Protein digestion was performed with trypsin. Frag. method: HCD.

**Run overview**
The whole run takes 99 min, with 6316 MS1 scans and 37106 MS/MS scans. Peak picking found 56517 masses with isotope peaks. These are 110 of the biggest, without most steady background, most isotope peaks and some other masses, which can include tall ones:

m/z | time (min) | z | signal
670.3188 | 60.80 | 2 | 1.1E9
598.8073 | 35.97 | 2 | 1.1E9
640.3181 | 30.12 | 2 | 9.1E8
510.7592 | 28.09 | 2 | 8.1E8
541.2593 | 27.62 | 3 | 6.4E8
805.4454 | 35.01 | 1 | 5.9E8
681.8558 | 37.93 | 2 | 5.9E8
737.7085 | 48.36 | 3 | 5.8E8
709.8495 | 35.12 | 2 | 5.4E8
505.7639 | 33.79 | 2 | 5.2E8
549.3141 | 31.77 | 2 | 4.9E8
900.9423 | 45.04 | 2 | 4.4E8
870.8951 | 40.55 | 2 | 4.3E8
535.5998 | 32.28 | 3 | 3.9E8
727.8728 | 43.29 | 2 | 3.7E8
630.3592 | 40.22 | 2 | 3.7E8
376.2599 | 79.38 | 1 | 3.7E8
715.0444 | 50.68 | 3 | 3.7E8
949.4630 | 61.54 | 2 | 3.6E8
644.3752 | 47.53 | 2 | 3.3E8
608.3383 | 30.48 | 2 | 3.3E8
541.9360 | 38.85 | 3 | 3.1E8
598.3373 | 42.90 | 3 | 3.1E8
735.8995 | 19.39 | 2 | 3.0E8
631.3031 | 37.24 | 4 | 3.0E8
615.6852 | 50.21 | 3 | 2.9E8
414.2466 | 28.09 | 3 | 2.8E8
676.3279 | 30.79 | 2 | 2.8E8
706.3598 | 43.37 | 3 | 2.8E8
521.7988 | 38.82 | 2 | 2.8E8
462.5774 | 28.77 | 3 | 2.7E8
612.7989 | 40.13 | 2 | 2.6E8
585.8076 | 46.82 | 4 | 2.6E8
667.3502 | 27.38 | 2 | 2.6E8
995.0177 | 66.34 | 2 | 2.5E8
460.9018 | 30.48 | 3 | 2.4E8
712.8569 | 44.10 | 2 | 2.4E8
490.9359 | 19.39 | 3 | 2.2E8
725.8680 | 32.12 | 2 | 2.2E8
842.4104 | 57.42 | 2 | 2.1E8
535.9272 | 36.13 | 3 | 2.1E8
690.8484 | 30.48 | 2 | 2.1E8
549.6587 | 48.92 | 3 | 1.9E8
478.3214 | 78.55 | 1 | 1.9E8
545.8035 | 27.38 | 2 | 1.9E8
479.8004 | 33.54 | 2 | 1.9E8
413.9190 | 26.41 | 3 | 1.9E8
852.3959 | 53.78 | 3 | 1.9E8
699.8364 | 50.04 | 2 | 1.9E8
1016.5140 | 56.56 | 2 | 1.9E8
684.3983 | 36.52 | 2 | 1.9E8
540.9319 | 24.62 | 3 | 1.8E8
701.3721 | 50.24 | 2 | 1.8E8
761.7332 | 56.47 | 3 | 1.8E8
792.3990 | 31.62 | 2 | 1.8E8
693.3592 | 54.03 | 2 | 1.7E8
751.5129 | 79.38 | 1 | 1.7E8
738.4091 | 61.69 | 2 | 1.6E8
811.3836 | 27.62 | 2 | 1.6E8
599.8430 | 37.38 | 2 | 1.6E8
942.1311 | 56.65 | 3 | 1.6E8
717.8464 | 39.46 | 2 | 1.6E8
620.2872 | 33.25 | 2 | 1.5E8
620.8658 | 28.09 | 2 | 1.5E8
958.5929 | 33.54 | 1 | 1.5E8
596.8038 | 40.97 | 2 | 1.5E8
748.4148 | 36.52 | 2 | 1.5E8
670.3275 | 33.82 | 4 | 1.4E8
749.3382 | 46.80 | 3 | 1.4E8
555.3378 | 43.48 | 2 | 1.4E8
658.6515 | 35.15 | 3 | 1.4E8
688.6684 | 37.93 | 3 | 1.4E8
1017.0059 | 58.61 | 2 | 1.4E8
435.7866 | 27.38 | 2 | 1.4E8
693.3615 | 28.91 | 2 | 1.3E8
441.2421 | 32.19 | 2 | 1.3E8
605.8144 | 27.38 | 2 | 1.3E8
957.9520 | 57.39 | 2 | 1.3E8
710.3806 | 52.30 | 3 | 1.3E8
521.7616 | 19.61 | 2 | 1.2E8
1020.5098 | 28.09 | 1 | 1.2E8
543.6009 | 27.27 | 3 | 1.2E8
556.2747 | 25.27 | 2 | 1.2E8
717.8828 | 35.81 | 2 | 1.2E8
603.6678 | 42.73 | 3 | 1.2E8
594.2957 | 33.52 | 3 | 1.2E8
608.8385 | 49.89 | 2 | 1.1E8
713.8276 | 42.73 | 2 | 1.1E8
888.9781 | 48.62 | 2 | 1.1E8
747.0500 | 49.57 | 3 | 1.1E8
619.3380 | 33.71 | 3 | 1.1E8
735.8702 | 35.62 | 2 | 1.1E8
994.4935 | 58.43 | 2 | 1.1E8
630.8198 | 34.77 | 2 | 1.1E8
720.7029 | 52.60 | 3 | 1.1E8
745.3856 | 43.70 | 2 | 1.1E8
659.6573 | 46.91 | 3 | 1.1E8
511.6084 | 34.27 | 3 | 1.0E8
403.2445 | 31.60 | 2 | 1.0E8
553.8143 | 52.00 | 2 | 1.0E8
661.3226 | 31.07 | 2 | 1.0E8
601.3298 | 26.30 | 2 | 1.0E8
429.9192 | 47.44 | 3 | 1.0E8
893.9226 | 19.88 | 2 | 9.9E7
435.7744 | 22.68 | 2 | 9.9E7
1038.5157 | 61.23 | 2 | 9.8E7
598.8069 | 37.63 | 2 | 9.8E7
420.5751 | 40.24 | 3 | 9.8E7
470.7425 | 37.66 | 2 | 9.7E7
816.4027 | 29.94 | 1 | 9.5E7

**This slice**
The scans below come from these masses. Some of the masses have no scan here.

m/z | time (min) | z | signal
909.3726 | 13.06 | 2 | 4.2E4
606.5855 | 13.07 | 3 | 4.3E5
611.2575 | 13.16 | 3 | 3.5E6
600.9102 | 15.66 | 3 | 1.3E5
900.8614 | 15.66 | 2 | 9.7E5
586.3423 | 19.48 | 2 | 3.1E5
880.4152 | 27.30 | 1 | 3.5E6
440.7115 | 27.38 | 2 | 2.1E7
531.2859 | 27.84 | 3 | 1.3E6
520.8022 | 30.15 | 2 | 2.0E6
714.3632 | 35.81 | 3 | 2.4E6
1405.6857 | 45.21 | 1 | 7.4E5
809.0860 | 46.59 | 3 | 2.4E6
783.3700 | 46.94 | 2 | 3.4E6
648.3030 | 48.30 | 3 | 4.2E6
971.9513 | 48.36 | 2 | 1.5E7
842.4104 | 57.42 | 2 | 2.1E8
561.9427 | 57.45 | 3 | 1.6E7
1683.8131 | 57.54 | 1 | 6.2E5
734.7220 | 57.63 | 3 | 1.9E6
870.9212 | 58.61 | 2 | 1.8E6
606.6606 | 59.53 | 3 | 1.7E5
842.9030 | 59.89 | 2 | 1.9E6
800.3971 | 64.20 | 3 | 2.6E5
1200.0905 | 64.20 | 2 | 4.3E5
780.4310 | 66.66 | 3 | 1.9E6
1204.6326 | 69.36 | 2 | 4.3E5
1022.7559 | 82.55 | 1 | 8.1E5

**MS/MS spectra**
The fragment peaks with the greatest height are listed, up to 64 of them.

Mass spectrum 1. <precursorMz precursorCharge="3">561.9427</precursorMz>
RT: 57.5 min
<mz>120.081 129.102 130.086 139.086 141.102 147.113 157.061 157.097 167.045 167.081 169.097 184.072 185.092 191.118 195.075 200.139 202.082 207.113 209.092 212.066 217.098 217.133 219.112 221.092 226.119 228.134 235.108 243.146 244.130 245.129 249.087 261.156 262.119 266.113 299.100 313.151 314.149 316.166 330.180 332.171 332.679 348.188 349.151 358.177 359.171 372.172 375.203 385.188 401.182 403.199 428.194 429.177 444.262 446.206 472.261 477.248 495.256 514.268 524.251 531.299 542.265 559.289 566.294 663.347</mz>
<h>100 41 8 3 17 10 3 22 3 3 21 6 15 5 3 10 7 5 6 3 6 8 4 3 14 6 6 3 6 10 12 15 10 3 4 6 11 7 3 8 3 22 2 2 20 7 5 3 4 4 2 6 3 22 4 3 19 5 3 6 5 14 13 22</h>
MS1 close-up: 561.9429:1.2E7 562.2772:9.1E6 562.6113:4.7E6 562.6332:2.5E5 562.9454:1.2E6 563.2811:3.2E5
Leading candidate: SPFNIFSNNPAFSNK
Reliability: 0.99
Interpreted peaks:
- imm. F, 120.081
- y1-18, 129.102
- y1-17, 130.086
- internal-PA-28, 141.102
- y1, 147.113
- a2, 157.097
- b2-18, 167.081
- internal-PA, 169.097
- internal-SN-18, 184.072
- b2, 185.092
- internal-AF-28, 191.118
- internal-NI-28, 200.139
- internal-SN, 202.082
- internal-FS-28, 207.113
- internal-FS-18, 217.098
- internal-PF-28, 217.133
- internal-AF, 219.112
- internal-NI, 228.134
- internal-FS, 235.108
- y2-18, 243.146
- y2-17, 244.130
- internal-PF, 245.129
- y2, 261.156
- internal-FN, 262.119
- b3-18, 314.149
- internal-PAF, 316.166
- y3-18, 330.180
- y3, 348.188
- internal-FSN, 349.151
- internal-PFN, 359.171
- internal-FNI, 375.203
- internal-PAFS, 403.199
- b4-18, 428.194
- b4-17, 429.177
- b4, 446.206
- y4-18, 477.248
- y4, 495.256
- b5-17, 542.265
- b5, 559.289
- y5, 566.294
- y6, 663.347

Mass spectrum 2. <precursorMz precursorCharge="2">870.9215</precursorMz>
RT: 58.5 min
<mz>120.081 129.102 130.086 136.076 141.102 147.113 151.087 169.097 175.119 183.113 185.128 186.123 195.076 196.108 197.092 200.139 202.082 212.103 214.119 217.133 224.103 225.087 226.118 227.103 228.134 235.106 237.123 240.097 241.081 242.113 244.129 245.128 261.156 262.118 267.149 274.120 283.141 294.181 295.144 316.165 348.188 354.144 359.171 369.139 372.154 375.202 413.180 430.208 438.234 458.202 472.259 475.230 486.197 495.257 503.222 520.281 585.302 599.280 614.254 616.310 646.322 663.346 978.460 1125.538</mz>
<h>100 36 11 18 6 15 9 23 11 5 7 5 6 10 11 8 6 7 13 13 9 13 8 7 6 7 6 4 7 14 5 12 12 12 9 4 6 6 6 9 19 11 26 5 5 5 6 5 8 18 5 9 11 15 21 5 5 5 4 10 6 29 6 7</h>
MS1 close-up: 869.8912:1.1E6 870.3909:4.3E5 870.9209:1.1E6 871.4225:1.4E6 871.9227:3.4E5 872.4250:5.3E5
Compared with scan 1, the neutral mass is about 57.02 Da heavier. Recurring here: that scan's y1, y2, y3, y4 and y6. Shifted by that mass: scan 1's b2 to 242.113, b4 to 503.222, b5 to 616.310.
Leading candidate: [Carbamidomethyl]-SPFNIFSNNPAFSNK
Reliability: 0.65
Close rivals: anything else [0.35]
Interpreted peaks:
- imm. F, 120.081
- y1-18, 129.102
- y1-17, 130.086
- internal-PA-28, 141.102
- y1, 147.113
- internal-PA, 169.097
- internal-NI-28, 200.139
- internal-SN, 202.082
- internal-NP, 212.103
- a2, 214.119
- internal-PF-28, 217.133
- b2-18, 224.103
- internal-NI, 228.134
- internal-FS, 235.106
- b2, 242.113
- y2-17, 244.129
- internal-PF, 245.128
- y2, 261.156
- internal-FN, 262.118
- internal-NPA, 283.141
- internal-PAF, 316.165
- y3, 348.188
- internal-PFN, 359.171
- internal-FNI, 375.202
- internal-SNNP, 413.180
- internal-NPAF, 430.208
- internal-PFNI, 472.259
- a4, 475.230
- b4-17, 486.197
- y4, 495.257
- b4, 503.222
- b5-17, 599.280
- b5, 616.310
- y6-17, 646.322
- y6, 663.346
- y9, 978.460
- y10, 1125.538

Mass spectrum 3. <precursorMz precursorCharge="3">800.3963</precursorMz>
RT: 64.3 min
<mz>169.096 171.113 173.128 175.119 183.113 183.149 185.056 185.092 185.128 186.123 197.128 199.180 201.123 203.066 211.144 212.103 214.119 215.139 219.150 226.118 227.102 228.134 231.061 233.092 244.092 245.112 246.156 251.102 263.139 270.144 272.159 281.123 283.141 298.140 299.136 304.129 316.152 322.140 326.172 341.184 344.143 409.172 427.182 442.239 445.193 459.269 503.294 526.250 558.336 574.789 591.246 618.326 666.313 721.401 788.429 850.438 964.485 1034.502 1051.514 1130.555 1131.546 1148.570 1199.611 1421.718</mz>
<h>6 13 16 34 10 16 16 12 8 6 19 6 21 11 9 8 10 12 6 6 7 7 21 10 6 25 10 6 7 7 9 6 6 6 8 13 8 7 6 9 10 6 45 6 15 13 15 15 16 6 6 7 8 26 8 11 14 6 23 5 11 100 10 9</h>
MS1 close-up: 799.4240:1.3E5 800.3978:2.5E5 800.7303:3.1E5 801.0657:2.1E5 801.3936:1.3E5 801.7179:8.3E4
Leading candidate: DDITVYSALSSVPSNEYVNVAR
Reliability: 0.99
Interpreted peaks:
- internal-VA, 171.113
- internal-TV-28, 173.128
- y1, 175.119
- internal-TV-18, 183.113
- internal-PS, 185.092
- internal-AL, 185.128
- internal-VN-28, 186.123
- internal-VP, 197.128
- internal-TV, 201.123
- a2, 203.066
- internal-VN, 214.119
- internal-IT, 215.139
- b2, 231.061
- internal-YS-18, 233.092
- internal-NE, 244.092
- y2, 246.156
- internal-YS, 251.102
- internal-VY, 263.139
- internal-SAL, 272.159
- internal-PSN-18, 281.123
- internal-PSN, 299.136
- internal-YSA-18, 304.129
- a3, 316.152
- internal-YSA, 322.140
- b3, 344.143
- b4-18, 427.182
- y4-17, 442.239
- b4, 445.193
- y4, 459.269
- b5-18, 526.250
- y5, 558.336
- y10(2+), 574.789
- y6, 721.401
- y7, 850.438
- y8, 964.485
- y9, 1051.514
- y10-18, 1130.555
- y10-17, 1131.546
- y10, 1148.570

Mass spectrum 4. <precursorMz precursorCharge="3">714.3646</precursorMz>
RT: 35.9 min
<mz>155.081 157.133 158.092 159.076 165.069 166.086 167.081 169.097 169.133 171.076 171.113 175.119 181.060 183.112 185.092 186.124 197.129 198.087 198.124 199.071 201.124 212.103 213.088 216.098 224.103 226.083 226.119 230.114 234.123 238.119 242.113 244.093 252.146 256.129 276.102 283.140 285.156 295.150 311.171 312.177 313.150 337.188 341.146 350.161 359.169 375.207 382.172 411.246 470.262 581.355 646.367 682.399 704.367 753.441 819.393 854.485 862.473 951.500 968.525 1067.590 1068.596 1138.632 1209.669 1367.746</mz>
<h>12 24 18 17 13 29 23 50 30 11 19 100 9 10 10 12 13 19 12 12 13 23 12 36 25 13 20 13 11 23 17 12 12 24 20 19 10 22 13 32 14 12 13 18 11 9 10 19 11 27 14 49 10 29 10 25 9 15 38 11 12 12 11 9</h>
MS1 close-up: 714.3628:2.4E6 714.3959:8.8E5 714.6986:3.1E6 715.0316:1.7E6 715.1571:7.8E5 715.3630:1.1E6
Leading candidate: GSPASVM[Oxidation]QSAAAVNTATGLVHR
Reliability: 0.99
Interpreted peaks:
- y1-17, 158.092
- y1, 175.119
- internal-SAA-18, 212.103
- b3-18, 224.103
- internal-SAA, 230.114
- internal-SPA-18, 238.119
- b3, 242.113
- internal-SPA, 256.129
- a4, 285.156
- y2-17, 295.150
- y2, 312.177
- b4, 313.150
- b5-18, 382.172
- y3, 411.246
- y5, 581.355
- y6, 682.399
- y7, 753.441
- y8, 854.485
- y9-17, 951.500
- y9, 968.525
- y10, 1067.590
- y10 isotope, 1068.596
- y11, 1138.632
- y12, 1209.669
- y14, 1367.746

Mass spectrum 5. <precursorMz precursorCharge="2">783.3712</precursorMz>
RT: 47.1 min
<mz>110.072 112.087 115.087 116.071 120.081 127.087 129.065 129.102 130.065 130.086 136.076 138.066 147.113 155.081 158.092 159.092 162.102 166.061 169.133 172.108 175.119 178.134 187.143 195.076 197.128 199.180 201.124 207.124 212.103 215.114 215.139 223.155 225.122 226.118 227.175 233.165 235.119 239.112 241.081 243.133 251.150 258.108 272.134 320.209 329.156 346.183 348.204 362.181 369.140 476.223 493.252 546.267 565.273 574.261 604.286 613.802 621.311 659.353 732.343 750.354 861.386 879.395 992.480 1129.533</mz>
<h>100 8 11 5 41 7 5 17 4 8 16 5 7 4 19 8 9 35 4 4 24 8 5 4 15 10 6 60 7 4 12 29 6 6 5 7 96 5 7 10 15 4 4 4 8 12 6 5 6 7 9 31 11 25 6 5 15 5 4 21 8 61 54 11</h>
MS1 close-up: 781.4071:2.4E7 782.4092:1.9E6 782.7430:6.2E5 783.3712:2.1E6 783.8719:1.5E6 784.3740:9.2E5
Leading candidate: [Gln->pyro-Glu]-QLDPHIEEQFGGGR
Reliability: 0.99
Interpreted peaks:
- imm. H, 110.072
- imm. R-17, 112.087
- imm. F, 120.081
- y1-17, 158.092
- y1, 175.119
- a2, 197.128
- internal-PH-28, 207.124
- y2-17, 215.114
- internal-IE-28, 215.139
- internal-HI-28, 223.155
- b2, 225.122
- internal-PH, 235.119
- internal-IE, 243.133
- internal-HI, 251.150
- internal-EQ, 258.108
- y3-17, 272.134
- y4-17, 329.156
- y4, 346.183
- internal-PHI, 348.204
- y5-17, 476.223
- y5, 493.252
- a5, 546.267
- y10(2+), 565.273
- b5, 574.261
- y6-17, 604.286
- y11(2+), 613.802
- y6, 621.311
- y7-18, 732.343
- y7, 750.354
- y8-18, 861.386
- y8, 879.395
- y9, 992.480
- y10, 1129.533

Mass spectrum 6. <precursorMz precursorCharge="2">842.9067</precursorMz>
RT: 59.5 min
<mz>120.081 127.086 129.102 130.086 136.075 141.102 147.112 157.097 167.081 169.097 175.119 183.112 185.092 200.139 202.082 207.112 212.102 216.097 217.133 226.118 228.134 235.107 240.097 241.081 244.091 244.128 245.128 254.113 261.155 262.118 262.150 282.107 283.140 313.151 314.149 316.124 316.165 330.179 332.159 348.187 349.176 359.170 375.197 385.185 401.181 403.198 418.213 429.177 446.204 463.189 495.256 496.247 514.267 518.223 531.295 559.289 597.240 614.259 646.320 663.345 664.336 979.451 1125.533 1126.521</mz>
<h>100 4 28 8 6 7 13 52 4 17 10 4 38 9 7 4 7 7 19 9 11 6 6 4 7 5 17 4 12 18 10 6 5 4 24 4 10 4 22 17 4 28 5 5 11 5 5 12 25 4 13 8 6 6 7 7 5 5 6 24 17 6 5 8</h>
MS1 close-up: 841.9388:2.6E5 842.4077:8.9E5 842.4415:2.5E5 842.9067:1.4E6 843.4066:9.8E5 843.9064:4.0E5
Leading candidate: SPFNIFSN[Deamidated]NPAFSNK
Reliability: 0.40
Close rivals: SPFNIFSNN[Deamidated]PAFSNK [0.40]; SPFNIFSNNPAFSNK with an M+1 precursor [0.05]
Interpreted peaks (first sequence):
- imm. F, 120.081
- y1-18, 129.102
- y1-17, 130.086
- internal-PA-28, 141.102
- y1, 147.112
- a2, 157.097
- b2-18, 167.081
- internal-PA, 169.097
- b2, 185.092
- internal-NI-28, 200.139
- internal-SN, 202.082
- internal-FS-28, 207.112
- internal-NP, 212.102
- internal-PF-28, 217.133
- internal-NI, 228.134
- internal-FS, 235.107
- y2-17, 244.128
- internal-PF, 245.128
- y2, 261.155
- internal-FN, 262.118
- internal-NPA, 283.140
- b3-18, 314.149
- internal-PAF, 316.165
- y3-18, 330.179
- b3, 332.159
- y3, 348.187
- internal-PFN, 359.170
- internal-PAFS, 403.198
- b4-17, 429.177
- b4, 446.204
- y4, 495.256
- a5, 531.295
- b5, 559.289
- y6-17, 646.320
- y6, 663.345
- y9, 979.451
- y10, 1126.521

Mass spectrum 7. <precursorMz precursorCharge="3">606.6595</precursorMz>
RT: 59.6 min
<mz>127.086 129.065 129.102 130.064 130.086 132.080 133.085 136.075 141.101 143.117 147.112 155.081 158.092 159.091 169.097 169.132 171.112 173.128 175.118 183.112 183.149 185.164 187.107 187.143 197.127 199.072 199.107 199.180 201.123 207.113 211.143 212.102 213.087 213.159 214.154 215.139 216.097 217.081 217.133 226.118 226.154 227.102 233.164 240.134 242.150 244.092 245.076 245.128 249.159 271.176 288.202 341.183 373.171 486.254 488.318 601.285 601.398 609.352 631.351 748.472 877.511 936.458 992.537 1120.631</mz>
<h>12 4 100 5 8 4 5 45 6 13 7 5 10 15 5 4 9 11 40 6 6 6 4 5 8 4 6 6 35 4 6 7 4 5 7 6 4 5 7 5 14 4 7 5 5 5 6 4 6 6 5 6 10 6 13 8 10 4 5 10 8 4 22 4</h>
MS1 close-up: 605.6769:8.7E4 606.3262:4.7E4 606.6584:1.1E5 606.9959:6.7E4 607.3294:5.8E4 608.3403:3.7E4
Leading candidate: DLKEDPKDEFLSLLR
Reliability: 0.99
Interpreted peaks:
- y1-17, 158.092
- y1, 175.118
- a2, 201.123
- y2-17, 271.176
- y2, 288.202
- internal-DPK, 341.183
- internal-KED, 373.171
- b4, 486.254
- y4, 488.318
- b5, 601.285
- y5, 601.398
- y10(2+), 609.352
- y6, 748.472
- y7, 877.511
- y8, 992.537
- y9, 1120.631

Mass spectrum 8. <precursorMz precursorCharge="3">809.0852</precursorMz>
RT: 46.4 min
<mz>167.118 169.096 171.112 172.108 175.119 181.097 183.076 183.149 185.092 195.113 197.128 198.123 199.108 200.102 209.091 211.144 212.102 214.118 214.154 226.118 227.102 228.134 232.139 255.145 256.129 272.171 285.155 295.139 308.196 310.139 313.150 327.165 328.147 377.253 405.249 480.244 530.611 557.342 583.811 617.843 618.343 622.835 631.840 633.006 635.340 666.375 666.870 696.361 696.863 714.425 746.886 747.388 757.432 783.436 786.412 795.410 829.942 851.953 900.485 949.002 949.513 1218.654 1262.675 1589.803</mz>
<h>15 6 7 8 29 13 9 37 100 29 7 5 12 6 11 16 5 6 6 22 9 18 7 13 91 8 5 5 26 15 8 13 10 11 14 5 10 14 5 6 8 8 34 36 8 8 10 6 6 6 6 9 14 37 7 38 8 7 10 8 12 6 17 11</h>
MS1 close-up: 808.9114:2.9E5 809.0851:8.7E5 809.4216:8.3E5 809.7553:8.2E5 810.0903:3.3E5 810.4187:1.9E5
Leading candidate: GSLHLVDLAGSERVGRSEVTGER with an M+1 precursor
Reliability: 0.35
Close rivals: anything else [0.65]
Interpreted peaks:
- y1, 175.119
- y3(2+), 181.097
- y15-18(2+), 786.412
- y15(2+), 795.410
- y16(2+), 851.953
- y15, 1589.803

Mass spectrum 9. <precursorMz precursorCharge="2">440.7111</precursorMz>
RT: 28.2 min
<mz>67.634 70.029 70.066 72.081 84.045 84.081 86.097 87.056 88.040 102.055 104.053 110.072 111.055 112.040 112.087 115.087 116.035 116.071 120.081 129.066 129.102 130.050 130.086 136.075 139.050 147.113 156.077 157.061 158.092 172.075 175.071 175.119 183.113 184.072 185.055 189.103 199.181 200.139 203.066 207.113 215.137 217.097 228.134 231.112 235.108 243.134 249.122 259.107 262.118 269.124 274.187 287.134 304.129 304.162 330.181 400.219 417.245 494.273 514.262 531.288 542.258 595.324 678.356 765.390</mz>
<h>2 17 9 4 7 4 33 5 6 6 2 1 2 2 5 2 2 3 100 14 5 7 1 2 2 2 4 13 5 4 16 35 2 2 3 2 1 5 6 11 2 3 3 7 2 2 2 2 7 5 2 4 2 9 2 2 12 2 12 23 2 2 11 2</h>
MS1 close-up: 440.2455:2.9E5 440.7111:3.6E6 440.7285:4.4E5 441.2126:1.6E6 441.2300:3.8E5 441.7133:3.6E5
Leading candidate: DSFNLER
Reliability: 0.99
Interpreted peaks:
- imm. E-18, 84.045
- imm. L/I, 86.097
- imm. N, 87.056
- a1, 88.040
- imm. E, 102.055
- imm. R-17, 112.087
- imm. F, 120.081
- y1-17, 158.092
- a2, 175.071
- y1, 175.119
- b2-18, 185.055
- internal-NL-28, 200.139
- b2, 203.066
- internal-SF-28, 207.113
- internal-LE-28, 215.137
- internal-SF-18, 217.097
- internal-NL, 228.134
- internal-SF, 235.108
- internal-LE, 243.134
- internal-FN, 262.118
- y2-17, 287.134
- y2, 304.162
- y3-17, 400.219
- y3, 417.245
- y4-17, 514.262
- y4, 531.288
- y5, 678.356
- y6, 765.390

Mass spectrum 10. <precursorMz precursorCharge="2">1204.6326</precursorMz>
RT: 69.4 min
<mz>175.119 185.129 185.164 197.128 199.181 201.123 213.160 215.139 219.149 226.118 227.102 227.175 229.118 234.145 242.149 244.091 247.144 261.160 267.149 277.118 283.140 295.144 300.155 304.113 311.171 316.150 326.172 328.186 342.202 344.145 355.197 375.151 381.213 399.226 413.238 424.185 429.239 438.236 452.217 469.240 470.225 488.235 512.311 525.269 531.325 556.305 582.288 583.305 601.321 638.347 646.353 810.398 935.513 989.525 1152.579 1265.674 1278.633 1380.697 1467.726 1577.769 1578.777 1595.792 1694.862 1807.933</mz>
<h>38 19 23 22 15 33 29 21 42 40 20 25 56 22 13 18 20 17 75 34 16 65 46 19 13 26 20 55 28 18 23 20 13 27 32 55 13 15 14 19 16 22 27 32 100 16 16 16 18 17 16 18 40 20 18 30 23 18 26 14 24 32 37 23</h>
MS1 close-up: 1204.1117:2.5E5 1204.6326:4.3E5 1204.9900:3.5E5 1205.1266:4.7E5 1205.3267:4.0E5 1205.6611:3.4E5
Leading candidate: ATSDLLLVQSDLYTLEDGSVIR
Reliability: 0.99
Interpreted peaks:
- y1, 175.119
- internal-TSD, 304.113
- internal-SDL, 316.150
- internal-DLL, 342.202
- b4, 375.151
- b5-18, 470.225
- b5, 488.235
- y5, 531.325
- b6-18, 583.305
- b6, 601.321
- y6, 646.353
- y9, 989.525
- y10, 1152.579
- y11, 1265.674
- y12, 1380.697
- y13, 1467.726
- y14-18, 1577.769
- y14-17, 1578.777
- y14, 1595.792
- y15, 1694.862
- y16, 1807.933

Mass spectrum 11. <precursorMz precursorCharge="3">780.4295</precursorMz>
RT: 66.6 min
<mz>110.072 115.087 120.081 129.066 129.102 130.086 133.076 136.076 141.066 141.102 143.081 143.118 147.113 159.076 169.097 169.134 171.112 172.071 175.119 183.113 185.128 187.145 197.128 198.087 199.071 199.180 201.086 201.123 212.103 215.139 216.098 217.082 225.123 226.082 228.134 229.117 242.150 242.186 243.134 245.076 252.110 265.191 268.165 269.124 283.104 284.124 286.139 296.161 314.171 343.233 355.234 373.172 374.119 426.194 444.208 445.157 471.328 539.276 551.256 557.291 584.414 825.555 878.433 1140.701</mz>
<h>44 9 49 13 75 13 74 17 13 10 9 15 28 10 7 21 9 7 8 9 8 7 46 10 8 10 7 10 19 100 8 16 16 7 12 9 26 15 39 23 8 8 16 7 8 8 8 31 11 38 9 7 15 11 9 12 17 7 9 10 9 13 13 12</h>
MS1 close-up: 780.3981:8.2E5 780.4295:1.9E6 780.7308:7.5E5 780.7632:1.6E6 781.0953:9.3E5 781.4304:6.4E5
Leading candidate: ELAASGIDEEALSEVGAILKPVK
Reliability: 0.90
Interpreted peaks:
- y1-18, 129.102
- y1-17, 130.086
- y1, 147.113
- internal-ASG-18, 198.087
- a2, 215.139
- internal-ASG, 216.098
- b2-18, 225.123
- internal-VGA, 228.134
- internal-GAI, 242.150
- b2, 243.134
- internal-GID, 286.139
- b3-18, 296.161
- b3, 314.171
- y3, 343.233
- internal-GAIL, 355.234
- internal-SGID, 373.172
- internal-DEE, 374.119
- internal-DEEA, 445.157
- y4, 471.328
- y5, 584.414
- y8, 825.555
- y11, 1140.701

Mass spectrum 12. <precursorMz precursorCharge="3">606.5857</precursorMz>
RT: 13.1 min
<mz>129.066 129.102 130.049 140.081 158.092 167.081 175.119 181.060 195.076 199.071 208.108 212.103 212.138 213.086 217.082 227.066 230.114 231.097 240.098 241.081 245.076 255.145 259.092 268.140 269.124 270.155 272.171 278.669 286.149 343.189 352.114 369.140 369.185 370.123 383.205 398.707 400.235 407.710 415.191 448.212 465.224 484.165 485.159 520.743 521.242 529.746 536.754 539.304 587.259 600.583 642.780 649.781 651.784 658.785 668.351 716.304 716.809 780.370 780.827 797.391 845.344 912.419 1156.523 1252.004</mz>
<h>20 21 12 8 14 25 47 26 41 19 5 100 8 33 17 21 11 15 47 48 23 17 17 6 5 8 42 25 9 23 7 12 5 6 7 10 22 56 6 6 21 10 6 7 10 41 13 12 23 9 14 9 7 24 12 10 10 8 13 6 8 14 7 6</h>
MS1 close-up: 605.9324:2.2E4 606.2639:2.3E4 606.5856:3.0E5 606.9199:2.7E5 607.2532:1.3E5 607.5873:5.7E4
Leading candidate: QEEEEDEDEERQPR
Reliability: 0.99
Interpreted peaks:
- y1-17, 158.092
- y1, 175.119
- internal-ED-28, 217.082
- internal-ED-18, 227.066
- a2, 230.114
- internal-EE-28, 231.097
- b2-18, 240.098
- b2-17, 241.081
- internal-ED, 245.076
- y2-17, 255.145
- internal-EE, 259.092
- internal-ER-18, 268.140
- y4-17(2+), 270.155
- y2, 272.171
- y4(2+), 278.669
- internal-ER, 286.149
- y5(2+), 343.189
- b3-18, 369.140
- b3-17, 370.123
- y3-17, 383.205
- y6-18(2+), 398.707
- y6(2+), 407.710
- internal-EER, 415.191
- y7(2+), 465.224
- y8-18(2+), 520.743
- y8(2+), 529.746
- y4-17, 539.304
- y9(2+), 587.259
- prec-18(3+), 600.583
- y10-18(2+), 642.780
- y10(2+), 651.784
- y5-17, 668.351
- y11(2+), 716.304
- y11(2+) isotope, 716.809
- y12(2+), 780.827
- y6-17, 797.391
- y13(2+), 845.344
- y7-17, 912.419

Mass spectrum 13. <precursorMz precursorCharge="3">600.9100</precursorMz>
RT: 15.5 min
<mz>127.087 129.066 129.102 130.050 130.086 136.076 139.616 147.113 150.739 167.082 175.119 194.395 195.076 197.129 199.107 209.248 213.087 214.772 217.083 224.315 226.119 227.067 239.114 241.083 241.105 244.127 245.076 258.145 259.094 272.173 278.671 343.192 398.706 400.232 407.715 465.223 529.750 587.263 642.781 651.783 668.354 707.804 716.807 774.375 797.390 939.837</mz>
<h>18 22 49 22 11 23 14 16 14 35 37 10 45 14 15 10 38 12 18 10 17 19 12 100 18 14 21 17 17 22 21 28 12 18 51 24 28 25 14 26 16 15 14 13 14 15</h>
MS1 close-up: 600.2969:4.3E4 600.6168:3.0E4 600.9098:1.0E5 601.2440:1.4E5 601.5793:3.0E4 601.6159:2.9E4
Relative to scan 12, this peptide measures about 17.03 Da lighter. Shared peaks include that scan's y2, y4(2+), y5(2+), y6(2+), y7(2+), y8(2+), y9(2+) and y10(2+).
Leading candidate: [Gln->pyro-Glu]-QEEEEDEDEERQPR
Reliability: 0.99
Interpreted peaks:
- y1, 175.119
- a2, 213.087
- internal-ED-28, 217.083
- internal-QP, 226.119
- internal-ED-18, 227.067
- b2, 241.083
- internal-ED, 245.076
- internal-EE, 259.094
- y2, 272.173
- y4(2+), 278.671
- y5(2+), 343.192
- y6-18(2+), 398.706
- y3, 400.232
- y6(2+), 407.715
- y7(2+), 465.223
- y8(2+), 529.750
- y9(2+), 587.263
- y10-18(2+), 642.781
- y10(2+), 651.783
- y5-17, 668.354
- y6-17, 797.390

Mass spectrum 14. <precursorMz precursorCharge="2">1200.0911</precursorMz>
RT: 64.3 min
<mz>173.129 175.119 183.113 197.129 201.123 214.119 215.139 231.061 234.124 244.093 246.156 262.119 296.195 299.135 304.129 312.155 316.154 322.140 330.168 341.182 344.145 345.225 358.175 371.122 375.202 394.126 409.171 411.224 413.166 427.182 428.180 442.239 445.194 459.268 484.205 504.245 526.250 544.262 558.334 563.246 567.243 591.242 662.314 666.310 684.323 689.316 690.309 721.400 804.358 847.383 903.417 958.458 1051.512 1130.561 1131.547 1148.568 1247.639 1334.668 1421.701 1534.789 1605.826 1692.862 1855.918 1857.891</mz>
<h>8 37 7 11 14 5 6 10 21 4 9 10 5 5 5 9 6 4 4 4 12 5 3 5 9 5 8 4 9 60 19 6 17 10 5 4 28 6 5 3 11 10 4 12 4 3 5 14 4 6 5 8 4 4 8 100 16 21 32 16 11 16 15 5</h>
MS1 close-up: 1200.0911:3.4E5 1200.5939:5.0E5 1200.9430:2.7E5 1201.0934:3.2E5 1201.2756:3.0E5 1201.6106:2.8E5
The same neutral mass as scan 3, in a different charge state and at about the same time. Recurring here: that scan's b4, y1, y2, y4, y5, y6, y9 and y10.
Leading candidate: DDITVYSALSSVPSNEYVNVAR
Reliability: 0.99
Interpreted peaks:
- internal-TV-28, 173.129
- y1, 175.119
- internal-TV-18, 183.113
- internal-VP, 197.129
- internal-TV, 201.123
- internal-VN, 214.119
- internal-IT, 215.139
- b2, 231.061
- internal-NE, 244.093
- y2, 246.156
- internal-PSN, 299.135
- internal-YSA-18, 304.129
- internal-DIT-18, 312.155
- a3, 316.154
- internal-YSA, 322.140
- internal-DIT, 330.168
- b3, 344.145
- y3, 345.225
- b4-18, 427.182
- internal-PSNE, 428.180
- y4-17, 442.239
- b4, 445.194
- y4, 459.268
- b5-18, 526.250
- b5, 544.262
- y5, 558.334
- internal-PSNEY, 591.242
- b6-18, 689.316
- internal-PSNEYV, 690.309
- y6, 721.400
- b8-18, 847.383
- y9, 1051.512
- y10-18, 1130.561
- y10-17, 1131.547
- y10, 1148.568
- y11, 1247.639
- y12, 1334.668
- y13, 1421.701
- y14, 1534.789
- y15, 1605.826
- y16, 1692.862
- y17, 1855.918

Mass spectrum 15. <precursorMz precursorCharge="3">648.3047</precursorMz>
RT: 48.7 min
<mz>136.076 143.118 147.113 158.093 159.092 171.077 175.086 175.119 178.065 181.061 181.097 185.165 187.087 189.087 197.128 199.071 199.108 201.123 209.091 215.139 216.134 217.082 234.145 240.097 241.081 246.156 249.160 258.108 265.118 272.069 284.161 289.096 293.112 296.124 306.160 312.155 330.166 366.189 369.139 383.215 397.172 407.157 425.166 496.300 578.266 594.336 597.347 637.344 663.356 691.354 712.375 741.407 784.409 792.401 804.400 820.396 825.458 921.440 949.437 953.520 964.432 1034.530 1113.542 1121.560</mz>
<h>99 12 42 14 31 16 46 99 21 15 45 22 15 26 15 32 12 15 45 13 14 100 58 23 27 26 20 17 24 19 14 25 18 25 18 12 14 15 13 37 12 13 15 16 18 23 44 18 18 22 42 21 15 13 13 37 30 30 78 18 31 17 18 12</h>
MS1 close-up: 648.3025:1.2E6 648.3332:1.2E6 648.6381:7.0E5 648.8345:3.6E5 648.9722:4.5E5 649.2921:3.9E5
Leading candidate: [Gln->pyro-Glu]-QPSELYEC[Carbamidomethyl]QLDTIHAR
Reliability: 0.99
Interpreted peaks:
- imm. Y, 136.076
- y1-17, 158.093
- y1, 175.119
- a2, 181.097
- b2, 209.091
- y2, 246.156
- b3, 296.124
- internal-SEL-18, 312.155
- internal-SEL, 330.166
- y3-17, 366.189
- y3, 383.215
- a4, 397.172
- b4-18, 407.157
- b4, 425.166
- y4, 496.300
- y5, 597.347
- y6, 712.375
- y7, 825.458
- y8, 953.520
- y9, 1113.542

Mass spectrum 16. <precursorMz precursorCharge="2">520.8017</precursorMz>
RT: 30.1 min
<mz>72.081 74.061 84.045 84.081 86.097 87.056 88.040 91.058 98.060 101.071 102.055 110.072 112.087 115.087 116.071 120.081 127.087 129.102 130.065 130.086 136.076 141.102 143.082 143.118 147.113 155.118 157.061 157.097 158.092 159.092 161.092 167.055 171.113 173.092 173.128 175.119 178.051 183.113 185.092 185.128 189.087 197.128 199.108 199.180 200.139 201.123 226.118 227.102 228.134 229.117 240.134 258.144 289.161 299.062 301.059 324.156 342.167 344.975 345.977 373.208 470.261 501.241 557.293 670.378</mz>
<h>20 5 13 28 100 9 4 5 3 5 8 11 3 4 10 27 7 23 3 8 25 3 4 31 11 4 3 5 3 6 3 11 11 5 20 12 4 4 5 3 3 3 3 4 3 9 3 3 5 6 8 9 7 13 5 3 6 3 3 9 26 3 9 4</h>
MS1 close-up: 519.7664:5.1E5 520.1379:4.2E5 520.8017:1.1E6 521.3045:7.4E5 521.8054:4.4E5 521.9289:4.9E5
Leading candidate: GLSIISPPEK
Reliability: 0.99
Interpreted peaks:
- imm. E-18, 84.045
- imm. K-17, 84.081
- imm. L/I, 86.097
- imm. E, 102.055
- y1-18, 129.102
- y1-17, 130.086
- a2, 143.118
- y1, 147.113
- b2, 171.113
- b3-18, 240.134
- b3, 258.144
- internal-PPE, 324.156
- y3, 373.208
- y4, 470.261
- y5, 557.293
- y6, 670.378

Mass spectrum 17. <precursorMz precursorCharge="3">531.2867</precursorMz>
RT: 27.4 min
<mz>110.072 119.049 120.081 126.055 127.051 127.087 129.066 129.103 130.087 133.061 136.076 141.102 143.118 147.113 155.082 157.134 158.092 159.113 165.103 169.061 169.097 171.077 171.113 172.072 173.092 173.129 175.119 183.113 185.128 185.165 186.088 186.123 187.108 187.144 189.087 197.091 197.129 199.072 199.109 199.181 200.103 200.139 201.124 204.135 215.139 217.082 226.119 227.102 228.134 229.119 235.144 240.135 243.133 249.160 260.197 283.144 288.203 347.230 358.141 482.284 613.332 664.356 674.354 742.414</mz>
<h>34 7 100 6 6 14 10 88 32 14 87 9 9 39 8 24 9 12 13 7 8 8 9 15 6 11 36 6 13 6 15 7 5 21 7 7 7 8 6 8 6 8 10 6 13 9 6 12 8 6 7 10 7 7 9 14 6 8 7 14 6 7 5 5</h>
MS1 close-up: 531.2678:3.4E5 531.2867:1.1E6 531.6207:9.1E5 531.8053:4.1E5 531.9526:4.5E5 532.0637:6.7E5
Leading candidate: LAQSEAH[Oxidation]IIHESLK
Reliability: 0.20
Close rivals: LAQSEAHIIH[Oxidation]ESLK [0.10]; anything else [0.70]
The peaks do not settle the modification site.
Interpreted peaks (first sequence):
- imm. H, 110.072
- y1-18, 129.103
- y1-17, 130.087
- y1, 147.113
- a2, 157.134
- b2, 185.128
- y2, 260.197
- y3, 347.230
- y5, 613.332

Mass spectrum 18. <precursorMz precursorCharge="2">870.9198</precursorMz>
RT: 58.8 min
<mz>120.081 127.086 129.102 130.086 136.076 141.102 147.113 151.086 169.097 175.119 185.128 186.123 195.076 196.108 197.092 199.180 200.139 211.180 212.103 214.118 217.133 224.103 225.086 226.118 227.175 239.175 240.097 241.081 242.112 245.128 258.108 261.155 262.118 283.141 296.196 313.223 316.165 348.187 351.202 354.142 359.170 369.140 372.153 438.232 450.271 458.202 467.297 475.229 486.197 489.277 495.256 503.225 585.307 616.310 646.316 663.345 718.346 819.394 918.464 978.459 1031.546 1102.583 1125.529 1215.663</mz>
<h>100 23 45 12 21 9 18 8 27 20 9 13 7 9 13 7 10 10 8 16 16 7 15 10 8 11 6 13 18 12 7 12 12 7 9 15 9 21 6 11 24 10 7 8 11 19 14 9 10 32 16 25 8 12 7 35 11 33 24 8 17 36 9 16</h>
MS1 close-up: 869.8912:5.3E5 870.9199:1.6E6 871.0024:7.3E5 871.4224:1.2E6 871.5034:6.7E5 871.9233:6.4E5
Compared with scan 1, this peptide measures about 57.02 Da heavier. The peaks in common include scan 1's y1, y2, y3, y4 and y6. Moved by the same mass: that scan's b2 to 242.112, b4 to 503.225, b5 to 616.310.
Leading candidate: [Carbamidomethyl]-SPFNIFSNNPAFSNK
Reliability: 0.70
Close rivals: anything else [0.30]
Interpreted peaks:
- imm. F, 120.081
- y1-18, 129.102
- y1-17, 130.086
- y1, 147.113
- a2, 214.118
- b2-18, 224.103
- b2, 242.112
- y2, 261.155
- internal-NPA, 283.141
- internal-PAF, 316.165
- y3, 348.187
- internal-PFN, 359.170
- a4, 475.229
- b4-17, 486.197
- y4, 495.256
- b4, 503.225
- b5, 616.310
- y6-17, 646.316
- y6, 663.345
- y9, 978.459
- y10, 1125.529

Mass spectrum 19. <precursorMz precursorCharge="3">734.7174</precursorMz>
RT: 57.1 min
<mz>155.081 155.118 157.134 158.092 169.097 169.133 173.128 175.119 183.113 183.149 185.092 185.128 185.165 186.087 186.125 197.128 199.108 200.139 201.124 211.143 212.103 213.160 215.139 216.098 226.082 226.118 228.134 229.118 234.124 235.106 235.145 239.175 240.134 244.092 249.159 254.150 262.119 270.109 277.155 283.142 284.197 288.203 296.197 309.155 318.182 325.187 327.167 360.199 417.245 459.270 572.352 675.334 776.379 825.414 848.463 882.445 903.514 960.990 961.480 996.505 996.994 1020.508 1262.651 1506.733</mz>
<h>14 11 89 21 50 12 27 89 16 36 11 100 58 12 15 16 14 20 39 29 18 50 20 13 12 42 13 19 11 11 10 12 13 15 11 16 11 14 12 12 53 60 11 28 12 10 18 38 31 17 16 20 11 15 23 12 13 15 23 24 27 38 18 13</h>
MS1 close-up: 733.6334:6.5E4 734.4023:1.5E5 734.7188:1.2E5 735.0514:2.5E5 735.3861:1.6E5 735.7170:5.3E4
Leading candidate: LPAGTIVYLVNRDDE[Methyl]DELR
Reliability: 0.20
Close rivals: LPAGTIVYLVNRDDED[Methyl]ELR [0.15]; anything else [0.65]
The peaks do not settle the modification site.
Interpreted peaks (first sequence):
- y1-17, 158.092
- y1, 175.119
- a2, 183.149
- b2, 211.143
- internal-PAG, 226.118
- y2, 288.203
- internal-PAGT, 327.167
- y3, 417.245
- y5, 675.334
- y13(2+), 825.414
- y16(2+), 960.990
- y17(2+), 996.505

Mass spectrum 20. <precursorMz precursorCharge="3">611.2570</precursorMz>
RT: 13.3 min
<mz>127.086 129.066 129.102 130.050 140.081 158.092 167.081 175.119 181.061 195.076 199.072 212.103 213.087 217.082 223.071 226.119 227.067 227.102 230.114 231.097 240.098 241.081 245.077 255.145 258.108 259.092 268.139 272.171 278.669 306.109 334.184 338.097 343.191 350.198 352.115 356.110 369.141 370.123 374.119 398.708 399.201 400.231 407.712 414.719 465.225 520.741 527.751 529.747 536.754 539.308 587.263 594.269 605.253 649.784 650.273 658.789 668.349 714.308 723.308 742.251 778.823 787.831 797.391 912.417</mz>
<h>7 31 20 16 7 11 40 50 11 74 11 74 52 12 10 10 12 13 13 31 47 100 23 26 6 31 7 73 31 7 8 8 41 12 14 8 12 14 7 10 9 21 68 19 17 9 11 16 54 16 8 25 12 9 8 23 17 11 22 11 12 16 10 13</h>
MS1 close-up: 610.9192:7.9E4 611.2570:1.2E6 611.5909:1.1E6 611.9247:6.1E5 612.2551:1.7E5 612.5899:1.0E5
Relative to scan 12, the neutral mass is about 14.01 Da heavier. The peaks in common include that scan's y1, y2, y4(2+), y5(2+), y6(2+) and y7(2+). Moved by the same mass, divided by the ion's charge: that scan's y8(2+) to 536.754, y9(2+) to 594.269, y10(2+) to 658.789, y11(2+) to 723.308, y12(2+) to 787.831.
Leading candidate: QEEEEDE[Methyl]DEERQPR
Reliability: 0.75
Close rivals: QEEEED[Methyl]EDEERQPR [0.05]; anything else [0.20]
The peaks do not settle the modification site.
Interpreted peaks (first sequence):
- y1-17, 158.092
- y1, 175.119
- internal-ED-28, 217.082
- internal-QP, 226.119
- internal-ED-18, 227.067
- a2, 230.114
- internal-EE-28, 231.097
- b2-18, 240.098
- b2-17, 241.081
- internal-ED, 245.077
- y2-17, 255.145
- b2, 258.108
- internal-EE, 259.092
- y2, 272.171
- y4(2+), 278.669
- y5-18(2+), 334.184
- y5(2+), 343.191
- internal-EED-18, 356.110
- b3-18, 369.141
- b3-17, 370.123
- internal-EED, 374.119
- y6-18(2+), 398.708
- y6-17(2+), 399.201
- y3, 400.231
- y6(2+), 407.712
- y7(2+), 465.225
- y8-18(2+), 527.751
- y8(2+), 536.754
- y4-17, 539.308
- y9(2+), 594.269
- prec-18(3+), 605.253
- y10-18(2+), 649.784
- y10-17(2+), 650.273
- y10(2+), 658.789
- y5-17, 668.349
- y11-18(2+), 714.308
- y11(2+), 723.308
- b6-18, 742.251
- y12-18(2+), 778.823
- y12(2+), 787.831
- y6-17, 797.391
- y7-17, 912.417

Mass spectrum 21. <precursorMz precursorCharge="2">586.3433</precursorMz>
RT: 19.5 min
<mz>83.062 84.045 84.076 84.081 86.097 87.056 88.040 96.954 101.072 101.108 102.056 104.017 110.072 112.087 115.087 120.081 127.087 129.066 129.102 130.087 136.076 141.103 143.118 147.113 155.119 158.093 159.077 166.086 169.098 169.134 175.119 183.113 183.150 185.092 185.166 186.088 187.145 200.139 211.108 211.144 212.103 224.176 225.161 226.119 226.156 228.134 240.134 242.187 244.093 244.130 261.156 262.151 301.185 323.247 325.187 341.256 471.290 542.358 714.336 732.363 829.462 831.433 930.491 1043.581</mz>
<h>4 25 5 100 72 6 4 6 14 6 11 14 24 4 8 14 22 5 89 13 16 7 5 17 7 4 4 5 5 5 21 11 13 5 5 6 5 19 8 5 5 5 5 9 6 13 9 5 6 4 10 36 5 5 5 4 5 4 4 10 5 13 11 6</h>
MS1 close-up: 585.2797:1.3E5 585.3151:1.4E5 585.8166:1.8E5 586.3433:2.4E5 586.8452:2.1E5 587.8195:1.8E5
Leading candidate: KLVVANIGDSR
Reliability: 0.99
Interpreted peaks:
- imm. K-17, 84.081
- imm. L/I, 86.097
- imm. N, 87.056
- imm. D, 88.040
- a1, 101.108
- imm. R-17, 112.087
- y1-17, 158.093
- y1, 175.119
- b2-18, 224.176
- b2-17, 225.161
- b2, 242.187
- y2, 262.151
- b3-18, 323.247
- b3, 341.256
- y7, 732.363
- y8, 831.433
- y9, 930.491
- y10, 1043.581

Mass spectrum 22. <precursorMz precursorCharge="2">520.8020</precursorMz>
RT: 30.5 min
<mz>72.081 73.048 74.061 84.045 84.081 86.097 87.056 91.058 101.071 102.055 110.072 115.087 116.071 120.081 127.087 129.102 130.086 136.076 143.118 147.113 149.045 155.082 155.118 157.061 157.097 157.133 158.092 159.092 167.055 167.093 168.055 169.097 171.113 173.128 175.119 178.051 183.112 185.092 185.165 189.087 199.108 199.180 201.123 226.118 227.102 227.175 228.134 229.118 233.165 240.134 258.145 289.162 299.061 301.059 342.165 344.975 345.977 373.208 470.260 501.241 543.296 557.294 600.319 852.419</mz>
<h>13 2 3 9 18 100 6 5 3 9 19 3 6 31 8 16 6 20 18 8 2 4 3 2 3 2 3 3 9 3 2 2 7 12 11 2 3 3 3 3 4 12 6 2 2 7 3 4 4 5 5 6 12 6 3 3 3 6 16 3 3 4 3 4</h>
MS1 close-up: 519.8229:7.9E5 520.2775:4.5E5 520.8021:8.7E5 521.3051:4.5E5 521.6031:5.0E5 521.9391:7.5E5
Same precursor as scan 16 and at about the same time. Recurring here: that scan's b2, b3, y1, y3, y4 and y5.
Leading candidate: GLSIISPPEK
Reliability: 0.85
Close rivals: anything else [0.15]
Interpreted peaks:
- imm. E-18, 84.045
- imm. K-17, 84.081
- imm. L/I, 86.097
- imm. E, 102.055
- y1-18, 129.102
- y1-17, 130.086
- a2, 143.118
- y1, 147.113
- b2, 171.113
- b3-18, 240.134
- b3, 258.145
- y3, 373.208
- y4, 470.260
- y5, 557.294

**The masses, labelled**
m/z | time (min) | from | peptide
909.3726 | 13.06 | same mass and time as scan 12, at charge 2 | QEEEEDEDEERQPR
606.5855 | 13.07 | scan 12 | QEEEEDEDEERQPR
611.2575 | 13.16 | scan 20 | QEEEEDE[Methyl]DEERQPR (site uncertain)
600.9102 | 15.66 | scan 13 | [Gln->pyro-Glu]-QEEEEDEDEERQPR
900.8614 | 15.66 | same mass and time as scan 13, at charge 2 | [Gln->pyro-Glu]-QEEEEDEDEERQPR
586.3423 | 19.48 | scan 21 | KLVVANIGDSR
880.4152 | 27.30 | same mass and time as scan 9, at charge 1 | DSFNLER
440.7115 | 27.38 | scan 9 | DSFNLER
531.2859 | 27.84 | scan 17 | LAQSEAH[Oxidation]IIHESLK (only a guess)
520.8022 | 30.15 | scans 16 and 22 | GLSIISPPEK
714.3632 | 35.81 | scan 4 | GSPASVM[Oxidation]QSAAAVNTATGLVHR
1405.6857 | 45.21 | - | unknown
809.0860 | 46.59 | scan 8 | GSLHLVDLAGSERVGRSEVTGER with an M+1 precursor (only a guess)
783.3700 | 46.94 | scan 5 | [Gln->pyro-Glu]-QLDPHIEEQFGGGR
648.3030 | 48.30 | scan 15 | [Gln->pyro-Glu]-QPSELYEC[Carbamidomethyl]QLDTIHAR
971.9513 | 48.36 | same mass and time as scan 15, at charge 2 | [Gln->pyro-Glu]-QPSELYEC[Carbamidomethyl]QLDTIHAR
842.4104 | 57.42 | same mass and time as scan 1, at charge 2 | SPFNIFSNNPAFSNK
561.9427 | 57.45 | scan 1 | SPFNIFSNNPAFSNK
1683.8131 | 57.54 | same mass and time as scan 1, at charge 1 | SPFNIFSNNPAFSNK
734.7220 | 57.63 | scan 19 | LPAGTIVYLVNRDDE[Methyl]DELR (only a guess)
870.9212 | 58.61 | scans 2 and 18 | [Carbamidomethyl]-SPFNIFSNNPAFSNK (uncertain)
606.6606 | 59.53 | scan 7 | DLKEDPKDEFLSLLR
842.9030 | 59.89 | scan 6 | SPFNIFSN[Deamidated]NPAFSNK (modification uncertain)
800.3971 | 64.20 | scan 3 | DDITVYSALSSVPSNEYVNVAR
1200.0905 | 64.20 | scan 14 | DDITVYSALSSVPSNEYVNVAR
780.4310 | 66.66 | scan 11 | ELAASGIDEEALSEVGAILKPVK
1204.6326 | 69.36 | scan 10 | ATSDLLLVQSDLYTLEDGSVIR
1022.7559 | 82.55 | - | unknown